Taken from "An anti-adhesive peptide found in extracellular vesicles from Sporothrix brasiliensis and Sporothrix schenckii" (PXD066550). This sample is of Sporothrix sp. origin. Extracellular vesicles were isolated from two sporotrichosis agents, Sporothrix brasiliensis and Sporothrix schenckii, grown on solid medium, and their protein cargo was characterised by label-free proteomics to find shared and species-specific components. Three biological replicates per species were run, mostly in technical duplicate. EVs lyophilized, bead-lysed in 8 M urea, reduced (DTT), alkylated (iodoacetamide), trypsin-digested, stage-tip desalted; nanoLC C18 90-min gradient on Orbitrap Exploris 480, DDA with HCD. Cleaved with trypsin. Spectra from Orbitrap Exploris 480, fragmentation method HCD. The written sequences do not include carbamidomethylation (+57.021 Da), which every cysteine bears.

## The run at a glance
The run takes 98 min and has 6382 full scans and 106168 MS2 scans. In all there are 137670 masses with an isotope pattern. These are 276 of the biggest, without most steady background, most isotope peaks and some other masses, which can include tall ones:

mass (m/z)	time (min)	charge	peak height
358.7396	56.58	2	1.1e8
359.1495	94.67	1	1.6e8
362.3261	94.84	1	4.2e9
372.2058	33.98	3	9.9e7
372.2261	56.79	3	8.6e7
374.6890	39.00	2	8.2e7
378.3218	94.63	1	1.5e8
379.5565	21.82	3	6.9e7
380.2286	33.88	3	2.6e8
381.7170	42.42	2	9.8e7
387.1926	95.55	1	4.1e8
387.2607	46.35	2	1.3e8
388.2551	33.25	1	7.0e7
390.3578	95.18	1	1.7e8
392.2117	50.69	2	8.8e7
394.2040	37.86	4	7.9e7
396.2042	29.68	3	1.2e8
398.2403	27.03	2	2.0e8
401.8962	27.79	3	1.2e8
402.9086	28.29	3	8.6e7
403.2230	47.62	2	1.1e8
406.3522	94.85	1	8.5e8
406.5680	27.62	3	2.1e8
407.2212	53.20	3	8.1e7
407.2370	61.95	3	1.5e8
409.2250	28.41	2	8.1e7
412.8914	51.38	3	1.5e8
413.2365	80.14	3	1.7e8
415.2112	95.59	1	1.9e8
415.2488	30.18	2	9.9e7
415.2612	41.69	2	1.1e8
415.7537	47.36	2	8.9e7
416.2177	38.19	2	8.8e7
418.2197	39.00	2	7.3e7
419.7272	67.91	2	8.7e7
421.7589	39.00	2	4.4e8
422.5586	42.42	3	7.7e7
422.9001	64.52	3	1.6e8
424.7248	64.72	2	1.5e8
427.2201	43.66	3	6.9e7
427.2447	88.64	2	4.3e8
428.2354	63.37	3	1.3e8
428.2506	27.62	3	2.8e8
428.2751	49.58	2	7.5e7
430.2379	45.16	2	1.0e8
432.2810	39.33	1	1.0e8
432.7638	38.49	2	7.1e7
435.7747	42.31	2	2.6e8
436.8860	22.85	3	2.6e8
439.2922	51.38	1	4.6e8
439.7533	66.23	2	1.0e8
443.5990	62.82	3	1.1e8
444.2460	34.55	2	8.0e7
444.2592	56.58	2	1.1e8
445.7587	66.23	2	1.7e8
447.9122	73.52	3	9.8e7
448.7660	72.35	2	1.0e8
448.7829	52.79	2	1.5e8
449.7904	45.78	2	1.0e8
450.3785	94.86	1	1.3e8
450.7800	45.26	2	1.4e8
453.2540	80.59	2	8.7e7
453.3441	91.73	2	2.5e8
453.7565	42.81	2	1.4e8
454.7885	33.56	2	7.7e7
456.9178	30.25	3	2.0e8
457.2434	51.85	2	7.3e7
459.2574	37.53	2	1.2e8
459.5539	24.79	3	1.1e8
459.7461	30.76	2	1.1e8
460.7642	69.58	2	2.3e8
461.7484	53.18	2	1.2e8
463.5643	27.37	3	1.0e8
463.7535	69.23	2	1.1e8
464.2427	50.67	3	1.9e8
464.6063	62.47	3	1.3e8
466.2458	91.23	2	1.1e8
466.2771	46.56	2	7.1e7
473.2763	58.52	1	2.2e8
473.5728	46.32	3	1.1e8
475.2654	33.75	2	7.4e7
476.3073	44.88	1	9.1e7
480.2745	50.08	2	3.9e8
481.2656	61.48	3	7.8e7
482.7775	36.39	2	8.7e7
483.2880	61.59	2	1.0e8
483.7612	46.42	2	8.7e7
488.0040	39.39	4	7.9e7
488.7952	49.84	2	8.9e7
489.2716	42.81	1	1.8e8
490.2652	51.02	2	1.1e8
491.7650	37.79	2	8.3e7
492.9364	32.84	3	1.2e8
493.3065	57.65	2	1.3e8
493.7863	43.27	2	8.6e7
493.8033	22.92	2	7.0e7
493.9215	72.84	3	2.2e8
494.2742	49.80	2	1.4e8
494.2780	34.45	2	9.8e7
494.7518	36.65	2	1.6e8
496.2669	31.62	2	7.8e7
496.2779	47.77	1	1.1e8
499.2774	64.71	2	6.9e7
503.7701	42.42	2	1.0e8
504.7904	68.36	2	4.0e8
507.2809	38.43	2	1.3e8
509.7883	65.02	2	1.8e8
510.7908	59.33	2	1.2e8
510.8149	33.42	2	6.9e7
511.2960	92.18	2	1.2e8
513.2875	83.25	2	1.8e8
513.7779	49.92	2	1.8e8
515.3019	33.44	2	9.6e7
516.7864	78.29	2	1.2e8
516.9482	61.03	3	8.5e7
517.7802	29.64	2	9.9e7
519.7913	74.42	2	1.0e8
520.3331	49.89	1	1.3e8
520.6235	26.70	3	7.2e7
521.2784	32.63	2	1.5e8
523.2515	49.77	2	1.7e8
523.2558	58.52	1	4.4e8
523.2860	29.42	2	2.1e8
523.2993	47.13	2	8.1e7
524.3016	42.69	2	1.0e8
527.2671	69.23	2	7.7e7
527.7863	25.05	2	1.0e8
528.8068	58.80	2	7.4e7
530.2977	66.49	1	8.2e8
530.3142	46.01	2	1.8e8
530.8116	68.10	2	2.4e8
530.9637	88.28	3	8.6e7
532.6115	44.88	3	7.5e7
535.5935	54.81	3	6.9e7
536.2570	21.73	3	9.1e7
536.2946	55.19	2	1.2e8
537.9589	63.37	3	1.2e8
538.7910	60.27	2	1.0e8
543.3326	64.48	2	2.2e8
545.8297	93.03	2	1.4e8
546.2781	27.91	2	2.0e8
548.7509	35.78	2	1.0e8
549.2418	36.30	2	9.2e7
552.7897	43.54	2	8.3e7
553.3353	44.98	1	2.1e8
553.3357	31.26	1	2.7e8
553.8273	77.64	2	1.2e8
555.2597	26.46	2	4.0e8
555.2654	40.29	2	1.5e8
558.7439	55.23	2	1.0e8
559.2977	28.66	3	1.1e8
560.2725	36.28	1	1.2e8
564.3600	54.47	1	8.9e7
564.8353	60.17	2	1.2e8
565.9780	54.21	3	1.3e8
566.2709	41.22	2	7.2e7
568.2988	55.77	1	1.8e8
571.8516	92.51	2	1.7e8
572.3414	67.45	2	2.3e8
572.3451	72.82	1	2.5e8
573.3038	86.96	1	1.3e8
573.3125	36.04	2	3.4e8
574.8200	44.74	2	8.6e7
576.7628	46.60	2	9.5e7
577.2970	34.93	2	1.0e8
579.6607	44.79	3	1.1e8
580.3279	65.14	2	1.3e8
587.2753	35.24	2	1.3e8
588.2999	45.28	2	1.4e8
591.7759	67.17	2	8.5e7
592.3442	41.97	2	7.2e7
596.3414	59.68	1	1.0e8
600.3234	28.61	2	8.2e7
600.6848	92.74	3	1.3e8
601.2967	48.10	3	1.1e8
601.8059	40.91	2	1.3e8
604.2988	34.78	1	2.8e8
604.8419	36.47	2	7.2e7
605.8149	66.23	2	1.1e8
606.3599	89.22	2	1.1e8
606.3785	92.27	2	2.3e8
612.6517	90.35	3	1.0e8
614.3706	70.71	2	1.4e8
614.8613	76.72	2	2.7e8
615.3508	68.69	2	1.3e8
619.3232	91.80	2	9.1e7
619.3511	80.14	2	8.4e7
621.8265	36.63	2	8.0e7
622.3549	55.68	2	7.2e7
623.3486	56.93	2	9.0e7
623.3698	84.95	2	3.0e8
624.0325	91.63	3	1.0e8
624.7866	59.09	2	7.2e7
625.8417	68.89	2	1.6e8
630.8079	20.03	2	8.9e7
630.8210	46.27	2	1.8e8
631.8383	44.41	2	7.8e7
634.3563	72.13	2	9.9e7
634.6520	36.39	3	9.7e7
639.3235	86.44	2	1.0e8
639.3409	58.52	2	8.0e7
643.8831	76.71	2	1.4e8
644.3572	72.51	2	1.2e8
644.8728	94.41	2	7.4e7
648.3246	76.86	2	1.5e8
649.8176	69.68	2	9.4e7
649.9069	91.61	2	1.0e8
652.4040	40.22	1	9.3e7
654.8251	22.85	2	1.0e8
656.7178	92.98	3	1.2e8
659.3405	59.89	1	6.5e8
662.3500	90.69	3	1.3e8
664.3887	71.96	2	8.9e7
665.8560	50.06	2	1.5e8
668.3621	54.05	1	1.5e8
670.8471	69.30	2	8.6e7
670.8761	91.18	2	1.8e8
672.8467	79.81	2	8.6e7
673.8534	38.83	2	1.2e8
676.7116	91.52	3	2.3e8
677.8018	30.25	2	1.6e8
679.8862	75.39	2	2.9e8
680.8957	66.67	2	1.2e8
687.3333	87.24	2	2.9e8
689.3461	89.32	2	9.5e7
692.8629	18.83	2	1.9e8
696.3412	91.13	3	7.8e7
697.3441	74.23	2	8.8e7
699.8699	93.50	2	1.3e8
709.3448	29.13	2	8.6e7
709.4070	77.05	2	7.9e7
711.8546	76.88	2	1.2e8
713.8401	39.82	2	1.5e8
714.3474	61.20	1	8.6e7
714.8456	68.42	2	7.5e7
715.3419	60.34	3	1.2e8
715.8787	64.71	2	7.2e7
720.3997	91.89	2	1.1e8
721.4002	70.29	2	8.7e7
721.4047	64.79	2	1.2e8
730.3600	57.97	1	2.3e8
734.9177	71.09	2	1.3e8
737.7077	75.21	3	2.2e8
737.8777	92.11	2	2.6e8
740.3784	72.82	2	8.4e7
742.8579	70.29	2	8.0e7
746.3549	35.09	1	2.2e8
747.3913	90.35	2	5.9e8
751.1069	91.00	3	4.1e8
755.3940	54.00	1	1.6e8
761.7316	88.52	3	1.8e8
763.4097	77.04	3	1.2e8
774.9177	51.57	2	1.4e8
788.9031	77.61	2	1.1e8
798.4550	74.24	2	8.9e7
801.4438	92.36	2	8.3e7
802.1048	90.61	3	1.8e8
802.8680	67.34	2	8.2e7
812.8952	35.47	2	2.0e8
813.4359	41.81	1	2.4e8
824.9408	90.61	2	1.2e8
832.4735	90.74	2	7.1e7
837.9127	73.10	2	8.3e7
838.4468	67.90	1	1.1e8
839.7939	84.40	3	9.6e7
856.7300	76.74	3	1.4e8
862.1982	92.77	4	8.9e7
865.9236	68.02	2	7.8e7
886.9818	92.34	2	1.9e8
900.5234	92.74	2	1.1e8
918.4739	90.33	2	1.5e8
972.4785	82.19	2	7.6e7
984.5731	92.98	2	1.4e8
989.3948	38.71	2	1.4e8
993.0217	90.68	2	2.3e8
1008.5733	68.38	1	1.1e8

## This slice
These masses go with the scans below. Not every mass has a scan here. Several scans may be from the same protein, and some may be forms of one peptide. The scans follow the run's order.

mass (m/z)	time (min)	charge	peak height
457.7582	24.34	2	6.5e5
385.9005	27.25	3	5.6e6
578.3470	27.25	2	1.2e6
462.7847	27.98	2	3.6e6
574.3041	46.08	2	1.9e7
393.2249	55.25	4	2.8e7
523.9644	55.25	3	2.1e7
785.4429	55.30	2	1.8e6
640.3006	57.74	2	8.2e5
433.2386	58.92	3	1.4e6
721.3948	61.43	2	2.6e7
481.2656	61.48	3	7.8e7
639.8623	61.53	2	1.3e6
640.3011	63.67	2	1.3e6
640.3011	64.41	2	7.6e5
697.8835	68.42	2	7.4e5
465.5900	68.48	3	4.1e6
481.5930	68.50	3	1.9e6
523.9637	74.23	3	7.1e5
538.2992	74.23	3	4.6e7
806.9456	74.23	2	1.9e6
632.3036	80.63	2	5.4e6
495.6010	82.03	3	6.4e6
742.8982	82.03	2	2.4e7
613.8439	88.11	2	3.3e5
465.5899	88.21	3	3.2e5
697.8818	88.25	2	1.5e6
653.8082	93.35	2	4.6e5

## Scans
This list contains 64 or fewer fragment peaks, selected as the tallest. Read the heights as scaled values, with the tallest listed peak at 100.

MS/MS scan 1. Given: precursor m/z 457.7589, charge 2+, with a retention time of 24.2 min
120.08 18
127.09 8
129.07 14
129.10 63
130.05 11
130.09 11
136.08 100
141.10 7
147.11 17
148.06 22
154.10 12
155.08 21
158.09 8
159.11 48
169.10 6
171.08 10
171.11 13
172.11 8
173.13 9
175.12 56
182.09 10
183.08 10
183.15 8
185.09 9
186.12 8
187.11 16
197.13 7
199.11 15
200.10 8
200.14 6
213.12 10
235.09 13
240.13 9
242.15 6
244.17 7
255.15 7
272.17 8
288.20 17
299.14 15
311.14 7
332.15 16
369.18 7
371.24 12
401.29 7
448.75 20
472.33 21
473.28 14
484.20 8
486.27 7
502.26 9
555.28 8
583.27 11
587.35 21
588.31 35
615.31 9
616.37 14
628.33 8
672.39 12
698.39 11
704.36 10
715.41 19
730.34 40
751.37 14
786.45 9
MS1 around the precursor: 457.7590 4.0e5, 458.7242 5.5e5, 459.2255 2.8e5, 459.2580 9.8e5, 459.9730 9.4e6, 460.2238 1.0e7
Candidate: QAQDAIIR
Probability correct: 0.99
Could also be: none close
Peak labels:
  158.09 y1-17
  172.11 a2
  175.12 y1
  182.09 b2-18
  183.08 b2-17
  200.10 b2
  288.20 y2
  311.14 b3-17
  401.29 y3
  448.75 p-18^2+
  472.33 y4
  587.35 y5
  698.39 y6-17
  715.41 y6
  786.45 y7

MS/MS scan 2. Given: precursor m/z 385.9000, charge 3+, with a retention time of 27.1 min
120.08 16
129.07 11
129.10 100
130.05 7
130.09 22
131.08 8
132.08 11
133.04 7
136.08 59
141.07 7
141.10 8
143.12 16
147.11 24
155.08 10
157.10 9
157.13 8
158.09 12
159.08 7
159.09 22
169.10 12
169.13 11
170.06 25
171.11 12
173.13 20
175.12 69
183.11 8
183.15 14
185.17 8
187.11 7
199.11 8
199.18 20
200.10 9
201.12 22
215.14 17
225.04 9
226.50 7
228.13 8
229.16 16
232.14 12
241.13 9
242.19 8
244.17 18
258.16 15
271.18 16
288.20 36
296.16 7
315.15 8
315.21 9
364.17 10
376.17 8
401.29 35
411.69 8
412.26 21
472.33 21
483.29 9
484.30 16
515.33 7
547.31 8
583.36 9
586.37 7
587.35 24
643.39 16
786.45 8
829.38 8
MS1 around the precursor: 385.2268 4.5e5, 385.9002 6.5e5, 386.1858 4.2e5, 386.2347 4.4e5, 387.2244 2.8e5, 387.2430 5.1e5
Relative to scan 1, this peptide measures about 241.17 Da heavier. Shared peaks include that scan's y1, y2, y3, y4, y5 and y7.
Candidate: LKQAQDAIIR
Probability correct: 0.99
Could also be: none close
Peak labels:
  158.09 y1-17
  175.12 y1
  242.19 b2
  271.18 y2-17
  288.20 y2
  401.29 y3
  472.33 y4
  587.35 y5
  786.45 y7

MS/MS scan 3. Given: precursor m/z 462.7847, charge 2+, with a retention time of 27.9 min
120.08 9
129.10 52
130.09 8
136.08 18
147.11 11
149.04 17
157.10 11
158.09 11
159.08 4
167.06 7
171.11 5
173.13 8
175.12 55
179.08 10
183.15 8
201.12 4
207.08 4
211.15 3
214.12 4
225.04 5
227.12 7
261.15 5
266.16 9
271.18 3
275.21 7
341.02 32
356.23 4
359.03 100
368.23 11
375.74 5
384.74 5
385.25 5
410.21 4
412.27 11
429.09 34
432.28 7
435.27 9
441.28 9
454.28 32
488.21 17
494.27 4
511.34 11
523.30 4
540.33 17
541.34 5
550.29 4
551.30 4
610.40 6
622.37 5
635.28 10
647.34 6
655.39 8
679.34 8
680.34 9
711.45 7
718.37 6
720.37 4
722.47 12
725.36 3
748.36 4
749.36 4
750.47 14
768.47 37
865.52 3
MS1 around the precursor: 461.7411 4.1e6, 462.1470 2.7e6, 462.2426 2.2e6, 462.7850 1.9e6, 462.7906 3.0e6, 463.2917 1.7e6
Candidate: [Carbamyl]-LGTVVHKK
Probability correct: 0.85
Could also be: none close
Peak labels:
  129.10 a1
  130.09 y1-17
  147.11 y1
  157.10 b1
  214.12 b2
  275.21 y2
  356.23 y6^2+
  375.74 y7-18^2+
  384.74 y7^2+
  412.27 y3
  454.28 p-17^2+
  511.34 y4
  610.40 y5
  711.45 y6
  750.47 y7-18
  768.47 y7

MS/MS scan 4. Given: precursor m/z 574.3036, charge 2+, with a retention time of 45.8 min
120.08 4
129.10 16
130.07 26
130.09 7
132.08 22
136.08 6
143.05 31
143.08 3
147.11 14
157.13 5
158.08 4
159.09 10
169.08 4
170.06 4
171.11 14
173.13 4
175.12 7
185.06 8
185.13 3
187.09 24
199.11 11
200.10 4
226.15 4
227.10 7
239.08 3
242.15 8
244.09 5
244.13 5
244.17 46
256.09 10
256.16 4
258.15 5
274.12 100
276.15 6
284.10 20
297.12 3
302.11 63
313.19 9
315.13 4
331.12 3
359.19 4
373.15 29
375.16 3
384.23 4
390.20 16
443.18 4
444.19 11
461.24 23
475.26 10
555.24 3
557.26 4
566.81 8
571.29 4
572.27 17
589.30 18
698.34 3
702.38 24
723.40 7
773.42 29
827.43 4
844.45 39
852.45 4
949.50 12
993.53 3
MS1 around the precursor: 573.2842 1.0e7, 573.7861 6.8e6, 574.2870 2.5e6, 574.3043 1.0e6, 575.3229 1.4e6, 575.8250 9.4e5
Candidate: PTPESASFLAK
Probability correct: 0.90
Could also be: none close
Peak labels:
  120.08 imm. F
  129.10 y1-18
  130.09 y1-17
  147.11 y1
  171.11 a2
  199.11 b2
  475.26 y9^2+
  723.40 y7
  852.45 y8
  949.50 y9
Probable second peptide in the scan: DWAAIQANEK/2 at m/z 573.28, with y2 276.15, b2 302.11, b3 373.15, y3 390.20, b4 444.19, y4 461.24, y5 589.30, y6 702.38, y7 773.42, y8 844.45

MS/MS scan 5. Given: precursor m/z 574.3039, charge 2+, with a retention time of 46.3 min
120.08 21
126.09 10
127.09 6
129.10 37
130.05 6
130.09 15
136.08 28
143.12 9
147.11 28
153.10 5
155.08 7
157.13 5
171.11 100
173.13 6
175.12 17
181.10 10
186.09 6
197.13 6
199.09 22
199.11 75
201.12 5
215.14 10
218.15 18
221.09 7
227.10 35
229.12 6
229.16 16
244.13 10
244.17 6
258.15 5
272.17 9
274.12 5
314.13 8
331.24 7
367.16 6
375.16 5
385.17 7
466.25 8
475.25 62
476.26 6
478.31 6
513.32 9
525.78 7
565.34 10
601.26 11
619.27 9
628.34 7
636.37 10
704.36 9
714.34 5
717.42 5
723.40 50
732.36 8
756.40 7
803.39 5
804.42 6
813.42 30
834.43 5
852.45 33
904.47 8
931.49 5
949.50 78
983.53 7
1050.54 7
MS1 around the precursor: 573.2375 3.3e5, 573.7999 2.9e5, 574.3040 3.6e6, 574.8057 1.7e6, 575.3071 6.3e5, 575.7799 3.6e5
Same precursor as scan 4. Recurring here: that scan's b2, y1, y7, y8, y9 and y9^2+.
Candidate: PTPESASFLAK
Probability correct: 0.99
Could also be: none close
Peak labels:
  120.08 imm. F
  129.10 y1-18
  130.09 y1-17
  147.11 y1
  171.11 a2
  181.10 b2-18
  199.11 b2
  201.12 y2-17
  218.15 y2
  227.10 internal PE
  314.13 internal PES
  331.24 y3
  385.17 internal PESA
  466.25 y9-18^2+
  475.25 y9^2+
  525.78 y10^2+
  565.34 y5
  619.27 internal PESASF
  636.37 y6
  723.40 y7
  834.43 y8-18
  852.45 y8
  931.49 y9-18
  949.50 y9
  1050.54 y10

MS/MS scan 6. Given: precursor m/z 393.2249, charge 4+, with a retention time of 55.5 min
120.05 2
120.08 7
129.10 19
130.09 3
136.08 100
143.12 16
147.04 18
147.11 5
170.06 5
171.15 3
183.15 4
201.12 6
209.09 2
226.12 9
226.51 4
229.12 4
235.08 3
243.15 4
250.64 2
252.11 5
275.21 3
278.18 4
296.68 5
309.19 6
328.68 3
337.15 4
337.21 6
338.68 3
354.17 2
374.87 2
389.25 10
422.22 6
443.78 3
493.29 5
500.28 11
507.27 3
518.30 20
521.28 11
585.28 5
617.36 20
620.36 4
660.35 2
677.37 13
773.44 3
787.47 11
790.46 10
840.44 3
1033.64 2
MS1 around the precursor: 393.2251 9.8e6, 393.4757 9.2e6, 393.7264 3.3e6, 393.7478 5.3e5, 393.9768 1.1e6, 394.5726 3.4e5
Candidate: YGLNHVVGLVENKK
Probability correct: 0.99
Could also be: none close
Peak labels:
  129.10 y1-18
  130.09 y1-17
  136.08 imm. Y
  147.11 y1
  201.12 internal VE-28
  229.12 internal VE
  243.15 internal NK
  250.64 y4-18^2+
  252.11 internal NH
  275.21 y2
  309.19 y5^2+
  389.25 y3
  422.22 internal GLNH
  443.78 y8^2+
  500.28 y4-18
  518.30 y4
  585.28 b5
  617.36 y5
  787.47 y7
  840.44 b8

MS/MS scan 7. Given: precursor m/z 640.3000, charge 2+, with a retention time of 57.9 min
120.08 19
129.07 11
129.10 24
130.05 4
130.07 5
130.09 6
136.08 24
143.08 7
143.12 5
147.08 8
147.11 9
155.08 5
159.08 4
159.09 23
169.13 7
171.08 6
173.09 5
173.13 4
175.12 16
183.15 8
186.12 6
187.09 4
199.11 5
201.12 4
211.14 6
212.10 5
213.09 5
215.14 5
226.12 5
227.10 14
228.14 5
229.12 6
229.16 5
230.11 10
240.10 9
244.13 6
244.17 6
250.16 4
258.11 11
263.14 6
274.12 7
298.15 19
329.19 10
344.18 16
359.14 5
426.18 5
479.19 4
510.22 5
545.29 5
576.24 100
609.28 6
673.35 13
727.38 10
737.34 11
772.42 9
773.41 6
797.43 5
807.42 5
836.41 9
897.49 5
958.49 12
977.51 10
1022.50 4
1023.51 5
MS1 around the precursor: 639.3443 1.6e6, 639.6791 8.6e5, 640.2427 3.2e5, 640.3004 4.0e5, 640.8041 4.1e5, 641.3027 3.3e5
Candidate: EQWVQVM[Oxidation]MGR
Probability correct: 0.50
Could also be: EQWVQVMM[Oxidation]GR (0.45)
Peak labels under the best match:
  159.09 imm. W
  175.12 y1
  230.11 a2
  240.10 b2-18
  258.11 b2
  426.18 b3-18
  510.22 y4
  545.29 y5-64
  609.28 y5
  673.35 y6-64
  737.34 y6
  836.41 y7
  958.49 y8-64
  1022.50 y8
  1023.51 y8 isotope

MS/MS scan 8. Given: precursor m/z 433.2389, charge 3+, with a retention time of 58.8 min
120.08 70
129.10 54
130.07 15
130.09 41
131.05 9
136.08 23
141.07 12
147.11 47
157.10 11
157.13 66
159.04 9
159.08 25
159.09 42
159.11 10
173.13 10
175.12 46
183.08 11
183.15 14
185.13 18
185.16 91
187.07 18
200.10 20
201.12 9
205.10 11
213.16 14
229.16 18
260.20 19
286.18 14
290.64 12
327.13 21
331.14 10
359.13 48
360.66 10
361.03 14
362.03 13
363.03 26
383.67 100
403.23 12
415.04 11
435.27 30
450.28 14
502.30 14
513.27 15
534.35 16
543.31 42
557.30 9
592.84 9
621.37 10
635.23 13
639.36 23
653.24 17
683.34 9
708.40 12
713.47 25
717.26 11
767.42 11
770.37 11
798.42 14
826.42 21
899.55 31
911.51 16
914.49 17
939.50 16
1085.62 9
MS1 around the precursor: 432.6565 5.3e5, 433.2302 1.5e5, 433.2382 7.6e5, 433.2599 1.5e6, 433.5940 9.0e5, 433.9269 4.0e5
Candidate: ALAQFQHVLDR
Probability correct: 0.95
Could also be: none close
Peak labels:
  120.08 imm. F
  157.13 a2
  175.12 y1
  185.13 b2
  403.23 y3
  502.30 y4
  513.27 y8-17^2+
  557.30 y9^2+
  639.36 y5
  767.42 y6
  914.49 y7

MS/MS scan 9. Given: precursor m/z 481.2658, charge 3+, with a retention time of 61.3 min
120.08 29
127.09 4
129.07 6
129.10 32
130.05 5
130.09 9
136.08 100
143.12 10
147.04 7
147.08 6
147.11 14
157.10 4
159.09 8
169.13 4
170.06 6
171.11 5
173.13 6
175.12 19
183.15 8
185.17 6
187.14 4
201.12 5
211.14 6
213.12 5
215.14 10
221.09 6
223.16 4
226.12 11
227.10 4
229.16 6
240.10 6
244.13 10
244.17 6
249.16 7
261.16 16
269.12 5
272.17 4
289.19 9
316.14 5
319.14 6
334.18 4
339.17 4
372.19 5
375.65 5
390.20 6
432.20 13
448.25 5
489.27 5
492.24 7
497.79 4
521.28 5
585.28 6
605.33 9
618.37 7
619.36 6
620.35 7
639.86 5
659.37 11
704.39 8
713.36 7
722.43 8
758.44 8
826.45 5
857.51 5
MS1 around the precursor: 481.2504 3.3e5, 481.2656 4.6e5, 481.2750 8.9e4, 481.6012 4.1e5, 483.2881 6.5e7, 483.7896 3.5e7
Against scan 6, the neutral mass is about 128.09 Da lighter. The peaks in common include that scan's b5 and y1. Shifted by that mass: that scan's y3 to 261.16 (y2 here), y4 to 390.20 (y3 here), y5 to 489.27 (y4 here), y7 to 659.37 (y6 here).
Candidate: YGLNHVVGLVENK
Probability correct: 0.99
Could also be: none close
Peak labels:
  129.10 y1-18
  130.09 y1-17
  136.08 imm. Y
  147.11 y1
  221.09 b2
  244.13 y2-17
  261.16 y2
  334.18 b3
  372.19 y3-18
  390.20 y3
  489.27 y4
  497.79 y9^2+
  585.28 b5
  639.86 y12^2+
  659.37 y6
  758.44 y7
  857.51 y8

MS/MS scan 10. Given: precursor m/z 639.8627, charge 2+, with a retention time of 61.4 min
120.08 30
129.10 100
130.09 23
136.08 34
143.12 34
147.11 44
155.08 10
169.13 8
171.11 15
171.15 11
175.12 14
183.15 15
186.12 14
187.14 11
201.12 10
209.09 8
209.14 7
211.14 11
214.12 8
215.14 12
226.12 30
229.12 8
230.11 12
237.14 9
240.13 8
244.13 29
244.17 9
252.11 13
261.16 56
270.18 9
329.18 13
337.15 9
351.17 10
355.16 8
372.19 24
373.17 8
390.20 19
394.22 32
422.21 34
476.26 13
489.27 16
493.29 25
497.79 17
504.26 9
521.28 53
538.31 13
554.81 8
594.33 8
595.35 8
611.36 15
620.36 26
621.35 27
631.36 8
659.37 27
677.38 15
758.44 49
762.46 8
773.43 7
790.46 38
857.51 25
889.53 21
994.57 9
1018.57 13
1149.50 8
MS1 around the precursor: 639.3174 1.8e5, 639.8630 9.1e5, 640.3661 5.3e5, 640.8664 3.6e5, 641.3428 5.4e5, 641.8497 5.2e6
Compared with scan 9, this peptide measures about 163.06 Da lighter. Shared peaks include that scan's y1, y2, y3, y4, y6, y7, y8 and y9^2+. Shifted by that mass: that scan's b3 to 171.11 (b2 here), b5 to 422.21 (b4 here).
Candidate: GLNHVVGLVENK
Probability correct: 0.99
Could also be: none close
Peak labels:
  129.10 y1-18
  130.09 y1-17
  143.12 a2
  147.11 y1
  171.11 b2
  201.12 internal VE-28
  209.14 internal HV-28
  229.12 internal VE
  237.14 internal HV
  244.13 y2-17
  252.11 internal NH
  261.16 y2
  270.18 internal VGL
  372.19 y3-18
  373.17 y3-17
  390.20 y3
  394.22 a4
  422.21 b4
  489.27 y4
  497.79 y9^2+
  504.26 b5-17
  521.28 b5
  554.81 y10^2+
  620.36 b6
  659.37 y6
  677.38 b7
  758.44 y7
  773.43 b8-17
  790.46 b8
  857.51 y8
  889.53 b9
  994.57 y9
  1018.57 b10

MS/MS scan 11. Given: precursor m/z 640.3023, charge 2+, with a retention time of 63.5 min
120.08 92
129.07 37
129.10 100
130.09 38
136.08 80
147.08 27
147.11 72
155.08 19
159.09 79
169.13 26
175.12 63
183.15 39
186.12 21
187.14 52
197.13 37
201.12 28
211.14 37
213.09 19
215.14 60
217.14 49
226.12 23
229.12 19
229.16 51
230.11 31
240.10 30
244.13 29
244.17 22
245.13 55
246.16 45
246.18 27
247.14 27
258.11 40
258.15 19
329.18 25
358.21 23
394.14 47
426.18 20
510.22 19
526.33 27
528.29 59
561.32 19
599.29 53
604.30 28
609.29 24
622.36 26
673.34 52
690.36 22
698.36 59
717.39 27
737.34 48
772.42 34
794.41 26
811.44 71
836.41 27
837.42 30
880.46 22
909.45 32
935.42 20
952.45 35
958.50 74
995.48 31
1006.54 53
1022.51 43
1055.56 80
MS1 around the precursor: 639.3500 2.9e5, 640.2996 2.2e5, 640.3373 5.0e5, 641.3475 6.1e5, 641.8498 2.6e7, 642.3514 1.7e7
Candidate: EQWVQVM[Oxidation]MGR
Probability correct: 0.60
Could also be: EQWVQVMM[Oxidation]GR (0.35)
Peak labels under the best match:
  159.09 imm. W
  175.12 y1
  230.11 a2
  240.10 b2-18
  258.11 b2
  426.18 b3-18
  510.22 y4
  609.29 y5
  673.34 y6-64
  737.34 y6
  772.42 y7-64
  836.41 y7

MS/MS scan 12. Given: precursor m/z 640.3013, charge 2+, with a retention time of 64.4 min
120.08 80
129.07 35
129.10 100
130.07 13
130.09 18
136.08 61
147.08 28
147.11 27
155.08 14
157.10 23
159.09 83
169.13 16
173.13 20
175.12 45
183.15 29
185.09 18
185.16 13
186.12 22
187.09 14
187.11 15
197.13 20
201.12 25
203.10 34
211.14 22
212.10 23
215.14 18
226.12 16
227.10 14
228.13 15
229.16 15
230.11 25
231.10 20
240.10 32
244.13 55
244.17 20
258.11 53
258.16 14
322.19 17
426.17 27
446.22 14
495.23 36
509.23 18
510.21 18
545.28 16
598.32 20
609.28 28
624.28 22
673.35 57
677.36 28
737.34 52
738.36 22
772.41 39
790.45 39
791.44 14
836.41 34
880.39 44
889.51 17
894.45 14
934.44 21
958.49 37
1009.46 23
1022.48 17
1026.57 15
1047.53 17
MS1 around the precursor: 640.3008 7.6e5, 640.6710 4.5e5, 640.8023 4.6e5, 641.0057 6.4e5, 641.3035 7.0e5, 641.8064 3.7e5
Candidate: EQWVQVM[Oxidation]MGR
Probability correct: 0.60
Could also be: EQWVQVMM[Oxidation]GR (0.35)
Peak labels under the best match:
  159.09 imm. W
  175.12 y1
  230.11 a2
  240.10 b2-18
  258.11 b2
  426.17 b3-18
  446.22 y4-64
  510.21 y4
  545.28 y5-64
  609.28 y5
  673.35 y6-64
  737.34 y6
  772.41 y7-64
  836.41 y7
  958.49 y8-64
  1022.48 y8

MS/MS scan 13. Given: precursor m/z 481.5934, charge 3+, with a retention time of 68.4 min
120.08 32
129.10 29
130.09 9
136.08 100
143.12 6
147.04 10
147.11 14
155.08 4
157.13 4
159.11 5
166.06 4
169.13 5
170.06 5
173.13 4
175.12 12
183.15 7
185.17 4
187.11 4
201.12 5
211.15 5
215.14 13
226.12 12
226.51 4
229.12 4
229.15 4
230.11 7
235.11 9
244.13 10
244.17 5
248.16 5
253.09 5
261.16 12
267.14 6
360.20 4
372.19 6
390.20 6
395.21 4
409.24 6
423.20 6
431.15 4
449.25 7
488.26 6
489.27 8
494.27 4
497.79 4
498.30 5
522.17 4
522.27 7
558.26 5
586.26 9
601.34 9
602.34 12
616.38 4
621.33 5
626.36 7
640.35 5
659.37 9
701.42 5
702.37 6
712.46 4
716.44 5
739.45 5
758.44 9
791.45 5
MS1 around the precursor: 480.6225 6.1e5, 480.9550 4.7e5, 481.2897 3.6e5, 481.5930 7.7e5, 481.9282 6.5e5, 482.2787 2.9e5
Relative to scan 9, the neutral mass is about 0.98 Da heavier. The peaks in common include that scan's y1, y2, y3, y4, y6, y7 and y9^2+. Shifted by that mass, divided by the ion's charge: that scan's b5 to 586.26, y12^2+ to 640.35.
Candidate: YGLN[Deamidated]HVVGLVENK
Probability correct: 0.95
Could also be: none close
Peak labels:
  129.10 y1-18
  130.09 y1-17
  136.08 imm. Y
  147.11 y1
  244.13 y2-17
  261.16 y2
  372.19 y3-18
  390.20 y3
  423.20 internal GLN[Deamidated]H
  489.27 y4
  497.79 y9^2+
  586.26 b5
  602.34 y5
  640.35 y12^2+
  659.37 y6
  758.44 y7

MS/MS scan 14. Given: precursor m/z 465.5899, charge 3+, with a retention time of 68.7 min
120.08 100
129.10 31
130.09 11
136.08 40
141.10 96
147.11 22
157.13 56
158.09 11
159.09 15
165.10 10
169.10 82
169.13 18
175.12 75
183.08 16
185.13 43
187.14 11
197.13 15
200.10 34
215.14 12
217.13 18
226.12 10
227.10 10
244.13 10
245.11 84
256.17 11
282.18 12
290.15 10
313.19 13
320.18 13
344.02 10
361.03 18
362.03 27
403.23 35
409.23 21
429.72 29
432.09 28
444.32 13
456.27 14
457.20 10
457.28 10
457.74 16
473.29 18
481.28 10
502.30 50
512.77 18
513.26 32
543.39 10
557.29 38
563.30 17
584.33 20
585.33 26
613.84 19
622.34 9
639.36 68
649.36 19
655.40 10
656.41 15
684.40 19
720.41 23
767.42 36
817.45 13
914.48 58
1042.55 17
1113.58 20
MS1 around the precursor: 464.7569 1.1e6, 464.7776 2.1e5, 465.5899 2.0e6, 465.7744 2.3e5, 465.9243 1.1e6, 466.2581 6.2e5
Relative to scan 8, this peptide measures about 97.05 Da heavier. Recurring here: that scan's y1, y3, y4, y5, y6, y7 and y9^2+. Shifted by that mass: that scan's b2 to 282.18 (b3 here).
Candidate: PALAQFQHVLDR
Probability correct: 0.99
Could also be: none close
Peak labels:
  120.08 imm. F
  141.10 a2
  157.13 internal AL-28
  158.09 y1-17
  169.10 b2
  175.12 y1
  185.13 internal AL
  200.10 internal AQ
  256.17 internal ALA
  282.18 b3
  290.15 y2
  313.19 internal LAQ
  320.18 y5^2+
  403.23 y3
  457.74 y7^2+
  481.28 b5
  502.30 y4
  512.77 y8-18^2+
  513.26 y8-17^2+
  557.29 y9^2+
  613.84 y10^2+
  622.34 y5-17
  639.36 y5
  649.36 y11^2+
  767.42 y6
  914.48 y7
  1042.55 y8
  1113.58 y9

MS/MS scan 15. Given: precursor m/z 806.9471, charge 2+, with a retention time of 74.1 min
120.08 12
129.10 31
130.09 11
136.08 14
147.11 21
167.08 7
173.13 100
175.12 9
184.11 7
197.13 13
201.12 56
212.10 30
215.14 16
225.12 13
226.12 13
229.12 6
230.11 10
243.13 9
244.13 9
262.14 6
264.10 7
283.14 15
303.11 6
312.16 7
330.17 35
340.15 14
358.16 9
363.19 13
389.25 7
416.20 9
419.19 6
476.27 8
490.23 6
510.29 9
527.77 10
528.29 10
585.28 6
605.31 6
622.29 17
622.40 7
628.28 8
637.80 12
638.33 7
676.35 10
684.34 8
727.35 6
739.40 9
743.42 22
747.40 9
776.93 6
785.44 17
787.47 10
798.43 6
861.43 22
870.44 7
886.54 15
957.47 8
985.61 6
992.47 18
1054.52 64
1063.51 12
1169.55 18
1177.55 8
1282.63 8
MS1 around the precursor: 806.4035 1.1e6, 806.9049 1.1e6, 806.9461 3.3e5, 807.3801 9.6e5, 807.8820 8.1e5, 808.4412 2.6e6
Candidate: [Carbamyl]-YGLNHVVGLVENKK
Probability correct: 0.35
Could also be: none close
Peak labels:
  129.10 y1-18
  130.09 y1-17
  136.08 imm. Y
  147.11 y1
  264.10 b2
  389.25 y3
  628.28 b5
  727.35 b6
  787.47 y7
  798.43 p-17^2+
  886.54 y8
  985.61 y9

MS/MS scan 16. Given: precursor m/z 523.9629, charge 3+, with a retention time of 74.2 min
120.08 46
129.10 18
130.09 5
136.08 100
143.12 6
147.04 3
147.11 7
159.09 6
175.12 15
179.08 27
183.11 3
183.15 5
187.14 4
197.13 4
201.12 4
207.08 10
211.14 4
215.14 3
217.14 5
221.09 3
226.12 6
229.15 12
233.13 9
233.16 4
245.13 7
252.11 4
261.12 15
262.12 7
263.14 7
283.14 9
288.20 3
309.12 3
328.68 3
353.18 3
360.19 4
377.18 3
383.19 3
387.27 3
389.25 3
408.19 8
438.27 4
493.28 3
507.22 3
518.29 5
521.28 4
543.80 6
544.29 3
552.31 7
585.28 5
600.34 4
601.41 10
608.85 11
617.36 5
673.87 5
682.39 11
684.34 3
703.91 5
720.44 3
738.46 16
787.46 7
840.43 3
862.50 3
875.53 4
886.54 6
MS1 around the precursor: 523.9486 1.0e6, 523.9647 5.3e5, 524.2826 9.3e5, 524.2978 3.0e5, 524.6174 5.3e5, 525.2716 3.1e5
The same neutral mass as scan 6, at another charge, but 19 min later. Recurring here: that scan's b5, b8, y1, y3, y4, y5 and y7.
Candidate: YGLNHVVGLVENKK
Probability correct: 0.99
Could also be: none close
Peak labels:
  129.10 y1-18
  130.09 y1-17
  136.08 imm. Y
  147.11 y1
  221.09 b2
  389.25 y3
  518.29 y4
  585.28 b5
  600.34 y5-17
  617.36 y5
  684.34 b6
  703.91 y13^2+
  787.46 y7
  840.43 b8
  886.54 y8

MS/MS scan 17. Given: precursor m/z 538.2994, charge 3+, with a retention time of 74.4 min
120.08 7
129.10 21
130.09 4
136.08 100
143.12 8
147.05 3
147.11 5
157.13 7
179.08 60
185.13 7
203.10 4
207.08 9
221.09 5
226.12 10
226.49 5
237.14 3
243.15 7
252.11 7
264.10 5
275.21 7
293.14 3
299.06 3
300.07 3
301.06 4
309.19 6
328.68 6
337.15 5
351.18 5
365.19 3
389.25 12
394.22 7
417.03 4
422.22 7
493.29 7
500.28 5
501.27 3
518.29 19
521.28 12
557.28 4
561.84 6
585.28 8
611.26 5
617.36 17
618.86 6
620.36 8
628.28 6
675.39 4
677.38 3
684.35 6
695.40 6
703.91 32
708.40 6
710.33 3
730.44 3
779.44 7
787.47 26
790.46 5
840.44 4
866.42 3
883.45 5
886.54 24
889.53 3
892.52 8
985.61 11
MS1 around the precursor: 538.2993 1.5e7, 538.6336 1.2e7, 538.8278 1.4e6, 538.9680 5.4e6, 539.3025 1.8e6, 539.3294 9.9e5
Relative to scan 6, this peptide measures about 43.01 Da heavier. Shared peaks include scan 6's y1, y2, y3, y4, y5, y5^2+ and y7. Shifted by that mass: that scan's b5 to 628.28, b8 to 883.45.
Candidate: [Carbamyl]-YGLNHVVGLVENKK
Probability correct: 0.85
Could also be: none close
Peak labels:
  129.10 y1-18
  130.09 y1-17
  136.08 imm. Y
  147.11 y1
  179.08 a1
  207.08 b1
  237.14 internal HV
  243.15 internal NK
  252.11 internal NH
  264.10 b2
  275.21 y2
  309.19 y5^2+
  351.18 internal NHV
  365.19 internal LNH
  389.25 y3
  422.22 internal GLNH
  500.28 y4-18
  501.27 y4-17
  518.29 y4
  561.84 y10^2+
  611.26 b5-17
  617.36 y5
  618.86 y11^2+
  628.28 b5
  675.39 y12^2+
  695.40 y13-17^2+
  703.91 y13^2+
  710.33 b6-17
  730.44 y6
  787.47 y7
  866.42 b8-17
  883.45 b8
  886.54 y8
  985.61 y9

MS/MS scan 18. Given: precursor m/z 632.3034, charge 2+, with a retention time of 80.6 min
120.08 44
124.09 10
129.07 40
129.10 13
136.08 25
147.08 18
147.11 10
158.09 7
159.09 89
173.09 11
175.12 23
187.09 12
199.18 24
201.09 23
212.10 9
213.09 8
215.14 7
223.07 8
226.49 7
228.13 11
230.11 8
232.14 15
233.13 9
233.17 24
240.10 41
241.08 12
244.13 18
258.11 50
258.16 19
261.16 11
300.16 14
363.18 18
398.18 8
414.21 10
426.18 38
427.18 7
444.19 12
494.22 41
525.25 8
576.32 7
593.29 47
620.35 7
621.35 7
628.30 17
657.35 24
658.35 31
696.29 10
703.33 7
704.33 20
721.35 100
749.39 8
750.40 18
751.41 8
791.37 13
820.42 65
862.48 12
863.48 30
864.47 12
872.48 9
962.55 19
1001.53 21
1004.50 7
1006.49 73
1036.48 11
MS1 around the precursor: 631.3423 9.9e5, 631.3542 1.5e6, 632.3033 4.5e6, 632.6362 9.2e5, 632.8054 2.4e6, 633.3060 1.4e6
Candidate: EQWVQVMMGR
Probability correct: 0.99
Could also be: none close
Peak labels:
  158.09 y1-17
  159.09 imm. W
  175.12 y1
  228.13 internal VQ
  230.11 a2
  232.14 y2
  240.10 b2-18
  241.08 b2-17
  258.11 b2
  363.18 y3
  414.21 internal QWV
  426.18 b3-18
  444.19 b3
  494.22 y4
  525.25 b4-18
  593.29 y5
  704.33 y6-17
  721.35 y6
  820.42 y7
  1006.49 y8
Probable second peptide in the scan: EAVVLEANFLR/2 at m/z 630.85, with b2 201.09, b3 300.16, y5 620.35, y6 749.39, y7 862.48

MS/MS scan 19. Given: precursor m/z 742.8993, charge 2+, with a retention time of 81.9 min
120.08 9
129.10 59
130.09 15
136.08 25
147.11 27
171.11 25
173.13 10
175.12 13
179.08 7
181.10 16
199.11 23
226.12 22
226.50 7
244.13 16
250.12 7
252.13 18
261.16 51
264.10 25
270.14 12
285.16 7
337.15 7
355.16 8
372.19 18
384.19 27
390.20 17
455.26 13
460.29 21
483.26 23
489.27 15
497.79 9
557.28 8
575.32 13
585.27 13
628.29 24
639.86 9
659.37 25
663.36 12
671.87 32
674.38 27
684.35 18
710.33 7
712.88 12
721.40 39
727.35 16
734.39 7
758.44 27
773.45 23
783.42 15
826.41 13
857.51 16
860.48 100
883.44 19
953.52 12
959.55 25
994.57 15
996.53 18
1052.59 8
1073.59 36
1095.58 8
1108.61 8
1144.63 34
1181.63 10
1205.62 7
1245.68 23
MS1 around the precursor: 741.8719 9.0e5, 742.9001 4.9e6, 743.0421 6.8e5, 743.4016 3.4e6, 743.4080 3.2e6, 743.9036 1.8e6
Relative to scan 9, the neutral mass is about 43.01 Da heavier. Recurring here: scan 9's y2, y3, y4, y6, y7, y8, y9^2+ and y12^2+. Moved by the same mass: that scan's b2 to 264.10, b5 to 628.29.
Candidate: [Carbamyl]-YGLNHVVGLVENK
Probability correct: 0.85
Could also be: none close
Peak labels:
  129.10 y1-18
  130.09 y1-17
  136.08 imm. Y
  147.11 y1
  179.08 a1
  244.13 y2-17
  261.16 y2
  264.10 b2
  285.16 internal GLN
  372.19 y3-18
  390.20 y3
  489.27 y4
  497.79 y9^2+
  628.29 b5
  639.86 y12^2+
  659.37 y6
  710.33 b6-17
  727.35 b6
  734.39 p-17^2+
  758.44 y7
  826.41 b7
  857.51 y8
  883.44 b8
  994.57 y9
  996.53 b9
  1095.58 b10
  1108.61 y10

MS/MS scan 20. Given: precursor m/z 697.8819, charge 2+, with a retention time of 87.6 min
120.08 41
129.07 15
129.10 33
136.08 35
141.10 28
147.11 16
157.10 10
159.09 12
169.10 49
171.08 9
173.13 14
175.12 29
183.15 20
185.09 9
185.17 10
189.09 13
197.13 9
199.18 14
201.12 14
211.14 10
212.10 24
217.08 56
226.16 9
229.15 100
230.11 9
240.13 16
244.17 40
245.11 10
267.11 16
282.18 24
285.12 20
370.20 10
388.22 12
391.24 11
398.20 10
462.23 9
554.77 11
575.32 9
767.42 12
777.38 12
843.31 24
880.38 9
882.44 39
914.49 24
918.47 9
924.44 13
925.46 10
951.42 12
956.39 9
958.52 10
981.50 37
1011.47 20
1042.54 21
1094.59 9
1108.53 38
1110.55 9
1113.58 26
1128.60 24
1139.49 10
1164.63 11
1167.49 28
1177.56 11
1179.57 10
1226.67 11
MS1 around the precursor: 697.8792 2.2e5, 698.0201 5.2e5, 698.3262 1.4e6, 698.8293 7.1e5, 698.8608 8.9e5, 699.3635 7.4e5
The same neutral mass as scan 14, in a different charge state, but 19 min later. The peaks in common include that scan's b2, b3, y1, y6, y7, y8 and y9.
Candidate: PALAQFQHVLDR
Probability correct: 0.99
Could also be: none close
Peak labels:
  120.08 imm. F
  141.10 a2
  169.10 b2
  175.12 y1
  282.18 b3
  767.42 y6
  914.49 y7
  1042.54 y8
  1113.58 y9
  1226.67 y10

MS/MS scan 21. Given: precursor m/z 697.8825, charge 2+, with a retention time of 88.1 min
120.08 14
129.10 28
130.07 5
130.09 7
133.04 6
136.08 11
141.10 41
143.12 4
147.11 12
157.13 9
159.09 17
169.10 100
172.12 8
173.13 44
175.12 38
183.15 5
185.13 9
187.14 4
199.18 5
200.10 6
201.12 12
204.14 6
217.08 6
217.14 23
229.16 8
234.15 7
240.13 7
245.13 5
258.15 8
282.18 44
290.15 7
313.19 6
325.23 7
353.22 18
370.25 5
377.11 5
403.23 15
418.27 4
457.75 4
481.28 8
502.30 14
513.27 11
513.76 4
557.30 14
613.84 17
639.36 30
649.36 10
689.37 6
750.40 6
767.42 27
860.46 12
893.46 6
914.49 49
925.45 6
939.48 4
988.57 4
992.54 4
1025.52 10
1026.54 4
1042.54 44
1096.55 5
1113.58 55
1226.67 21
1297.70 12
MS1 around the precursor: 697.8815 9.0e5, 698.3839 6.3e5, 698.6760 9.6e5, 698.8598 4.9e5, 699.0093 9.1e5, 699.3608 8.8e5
Same precursor as scan 20. Recurring here: that scan's b2, b3, y1, y6, y7, y8, y9 and y10.
Candidate: PALAQFQHVLDR
Probability correct: 0.99
Could also be: none close
Peak labels:
  120.08 imm. F
  141.10 a2
  157.13 internal AL-28
  169.10 b2
  175.12 y1
  185.13 internal AL
  200.10 internal AQ
  282.18 b3
  290.15 y2
  313.19 internal LAQ
  325.23 a4
  353.22 b4
  403.23 y3
  457.75 y7^2+
  481.28 b5
  502.30 y4
  513.27 y8-17^2+
  557.30 y9^2+
  613.84 y10^2+
  639.36 y5
  649.36 y11^2+
  689.37 p-17^2+
  750.40 y6-17
  767.42 y6
  893.46 b8
  914.49 y7
  992.54 b9
  1025.52 y8-17
  1042.54 y8
  1096.55 y9-17
  1113.58 y9
  1226.67 y10
  1297.70 y11

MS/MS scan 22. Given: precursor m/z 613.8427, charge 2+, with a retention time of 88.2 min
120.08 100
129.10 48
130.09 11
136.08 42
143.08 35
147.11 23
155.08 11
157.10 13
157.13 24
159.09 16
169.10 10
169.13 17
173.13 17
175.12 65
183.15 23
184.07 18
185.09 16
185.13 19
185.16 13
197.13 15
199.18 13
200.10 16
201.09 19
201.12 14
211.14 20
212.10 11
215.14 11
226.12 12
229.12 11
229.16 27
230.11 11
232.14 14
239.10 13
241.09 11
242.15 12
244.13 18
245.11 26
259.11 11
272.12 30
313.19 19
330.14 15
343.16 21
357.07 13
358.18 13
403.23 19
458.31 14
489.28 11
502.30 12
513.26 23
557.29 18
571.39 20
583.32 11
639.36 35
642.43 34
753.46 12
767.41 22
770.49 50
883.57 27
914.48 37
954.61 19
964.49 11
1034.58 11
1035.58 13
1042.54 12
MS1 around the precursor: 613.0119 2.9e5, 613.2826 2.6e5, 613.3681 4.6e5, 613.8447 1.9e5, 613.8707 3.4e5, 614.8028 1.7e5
Compared with scan 8, this peptide measures about 71.02 Da lighter. Recurring here: scan 8's y1, y3, y4, y5, y6, y7 and y9^2+.
Candidate: LAQFQHVLDR
Probability correct: 0.90
Could also be: none close
Peak labels:
  120.08 imm. F
  157.13 a2
  175.12 y1
  185.13 b2
  313.19 b3
  403.23 y3
  502.30 y4
  513.26 y8-17^2+
  557.29 y9^2+
  639.36 y5
  767.41 y6
  914.48 y7
  1042.54 y8

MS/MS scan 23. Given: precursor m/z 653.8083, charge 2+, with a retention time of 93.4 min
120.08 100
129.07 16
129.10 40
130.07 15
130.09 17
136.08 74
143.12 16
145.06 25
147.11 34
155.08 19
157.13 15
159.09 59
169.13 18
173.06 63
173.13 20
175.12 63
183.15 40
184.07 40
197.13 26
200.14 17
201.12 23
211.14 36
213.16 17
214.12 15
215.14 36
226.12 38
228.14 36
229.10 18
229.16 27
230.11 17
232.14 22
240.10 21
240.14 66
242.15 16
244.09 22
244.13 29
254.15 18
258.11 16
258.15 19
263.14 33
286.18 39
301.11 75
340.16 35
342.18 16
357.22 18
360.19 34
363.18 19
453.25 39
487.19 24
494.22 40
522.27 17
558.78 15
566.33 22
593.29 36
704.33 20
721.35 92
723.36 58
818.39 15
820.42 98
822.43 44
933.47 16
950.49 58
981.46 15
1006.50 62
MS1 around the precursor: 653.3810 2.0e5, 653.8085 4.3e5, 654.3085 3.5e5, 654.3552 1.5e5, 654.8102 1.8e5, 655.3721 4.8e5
Against scan 18, the neutral mass is about 43.01 Da heavier. Shared peaks include that scan's y1, y2, y3, y4, y5, y6, y7 and y8. Moved by the same mass: that scan's b2 to 301.11, b3 to 487.19.
Candidate: [Carbamyl]-EQWVQVMMGR
Probability correct: 0.90
Could also be: none close
Peak labels:
  145.06 a1
  159.09 imm. W
  173.06 b1
  175.12 y1
  232.14 y2
  301.11 b2
  363.18 y3
  487.19 b3
  494.22 y4
  593.29 y5
  704.33 y6-17
  721.35 y6
  820.42 y7
  1006.50 y8

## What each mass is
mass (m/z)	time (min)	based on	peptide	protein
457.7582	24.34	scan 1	QAQDAIIR	NADH-ubiquinone oxidoreductase 12 kDa subunit (A0ABP0DL45)
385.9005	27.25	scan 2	LKQAQDAIIR	NADH-ubiquinone oxidoreductase 12 kDa subunit (A0ABP0DL45)
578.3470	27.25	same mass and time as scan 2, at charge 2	LKQAQDAIIR	NADH-ubiquinone oxidoreductase 12 kDa subunit (A0ABP0DL45)
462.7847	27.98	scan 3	[Carbamyl]-LGTVVHKK	rpl8
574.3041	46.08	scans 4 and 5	PTPESASFLAK	NADH-ubiquinone oxidoreductase 12 kDa subunit (A0ABP0DL45)
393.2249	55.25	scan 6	YGLNHVVGLVENKK	rpl8
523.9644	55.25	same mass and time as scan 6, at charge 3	YGLNHVVGLVENKK	rpl8
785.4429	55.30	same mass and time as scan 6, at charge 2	YGLNHVVGLVENKK	rpl8
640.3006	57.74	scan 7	EQWVQVM[Oxidation]MGR (site uncertain)	NADH-ubiquinone oxidoreductase 12 kDa subunit (A0ABP0DL45)
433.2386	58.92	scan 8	ALAQFQHVLDR	rpl8
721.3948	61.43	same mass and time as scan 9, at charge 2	YGLNHVVGLVENK	rpl8
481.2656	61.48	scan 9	YGLNHVVGLVENK	rpl8
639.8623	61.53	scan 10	GLNHVVGLVENK	rpl8
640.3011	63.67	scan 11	EQWVQVM[Oxidation]MGR (site uncertain)	NADH-ubiquinone oxidoreductase 12 kDa subunit (A0ABP0DL45)
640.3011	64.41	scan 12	EQWVQVM[Oxidation]MGR (site uncertain)	NADH-ubiquinone oxidoreductase 12 kDa subunit (A0ABP0DL45)
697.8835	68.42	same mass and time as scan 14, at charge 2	PALAQFQHVLDR	rpl8
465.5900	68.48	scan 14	PALAQFQHVLDR	rpl8
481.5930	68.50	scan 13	YGLN[Deamidated]HVVGLVENK	rpl8
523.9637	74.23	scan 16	YGLNHVVGLVENKK	rpl8
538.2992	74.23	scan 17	[Carbamyl]-YGLNHVVGLVENKK	rpl8
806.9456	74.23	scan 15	[Carbamyl]-YGLNHVVGLVENKK (only a guess)	rpl8, if the peptide is right
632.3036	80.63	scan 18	EQWVQVMMGR	NADH-ubiquinone oxidoreductase 12 kDa subunit (A0ABP0DL45)
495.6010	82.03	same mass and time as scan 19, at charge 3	[Carbamyl]-YGLNHVVGLVENK	rpl8
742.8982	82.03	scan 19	[Carbamyl]-YGLNHVVGLVENK	rpl8
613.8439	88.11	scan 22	LAQFQHVLDR	rpl8
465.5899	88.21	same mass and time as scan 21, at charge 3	PALAQFQHVLDR	rpl8
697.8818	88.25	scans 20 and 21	PALAQFQHVLDR	rpl8
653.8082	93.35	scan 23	[Carbamyl]-EQWVQVMMGR	NADH-ubiquinone oxidoreductase 12 kDa subunit (A0ABP0DL45)

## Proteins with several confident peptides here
- Scans 1, 2, 4, 5, 7, 11, 12, 18 and 23: 4 peptides of NADH-ubiquinone oxidoreductase 12 kDa subunit (SEPCBS57363_002889, A0ABP0DL45, Sporothrix epigloea). These scans cover residues 2-12 and 31-50 of its 105 residues.
- Scans 3, 6, 8, 9, 10, 13, 14, 16, 17, 19, 20, 21 and 22: 7 peptides of 60S ribosomal protein L8 (rpl8, A0ABP0BLZ0, Sporothrix eucalyptigena). These scans cover residues 76-87, 137-150 and 189-196 of its 262 residues. Scan 15 may belong here too.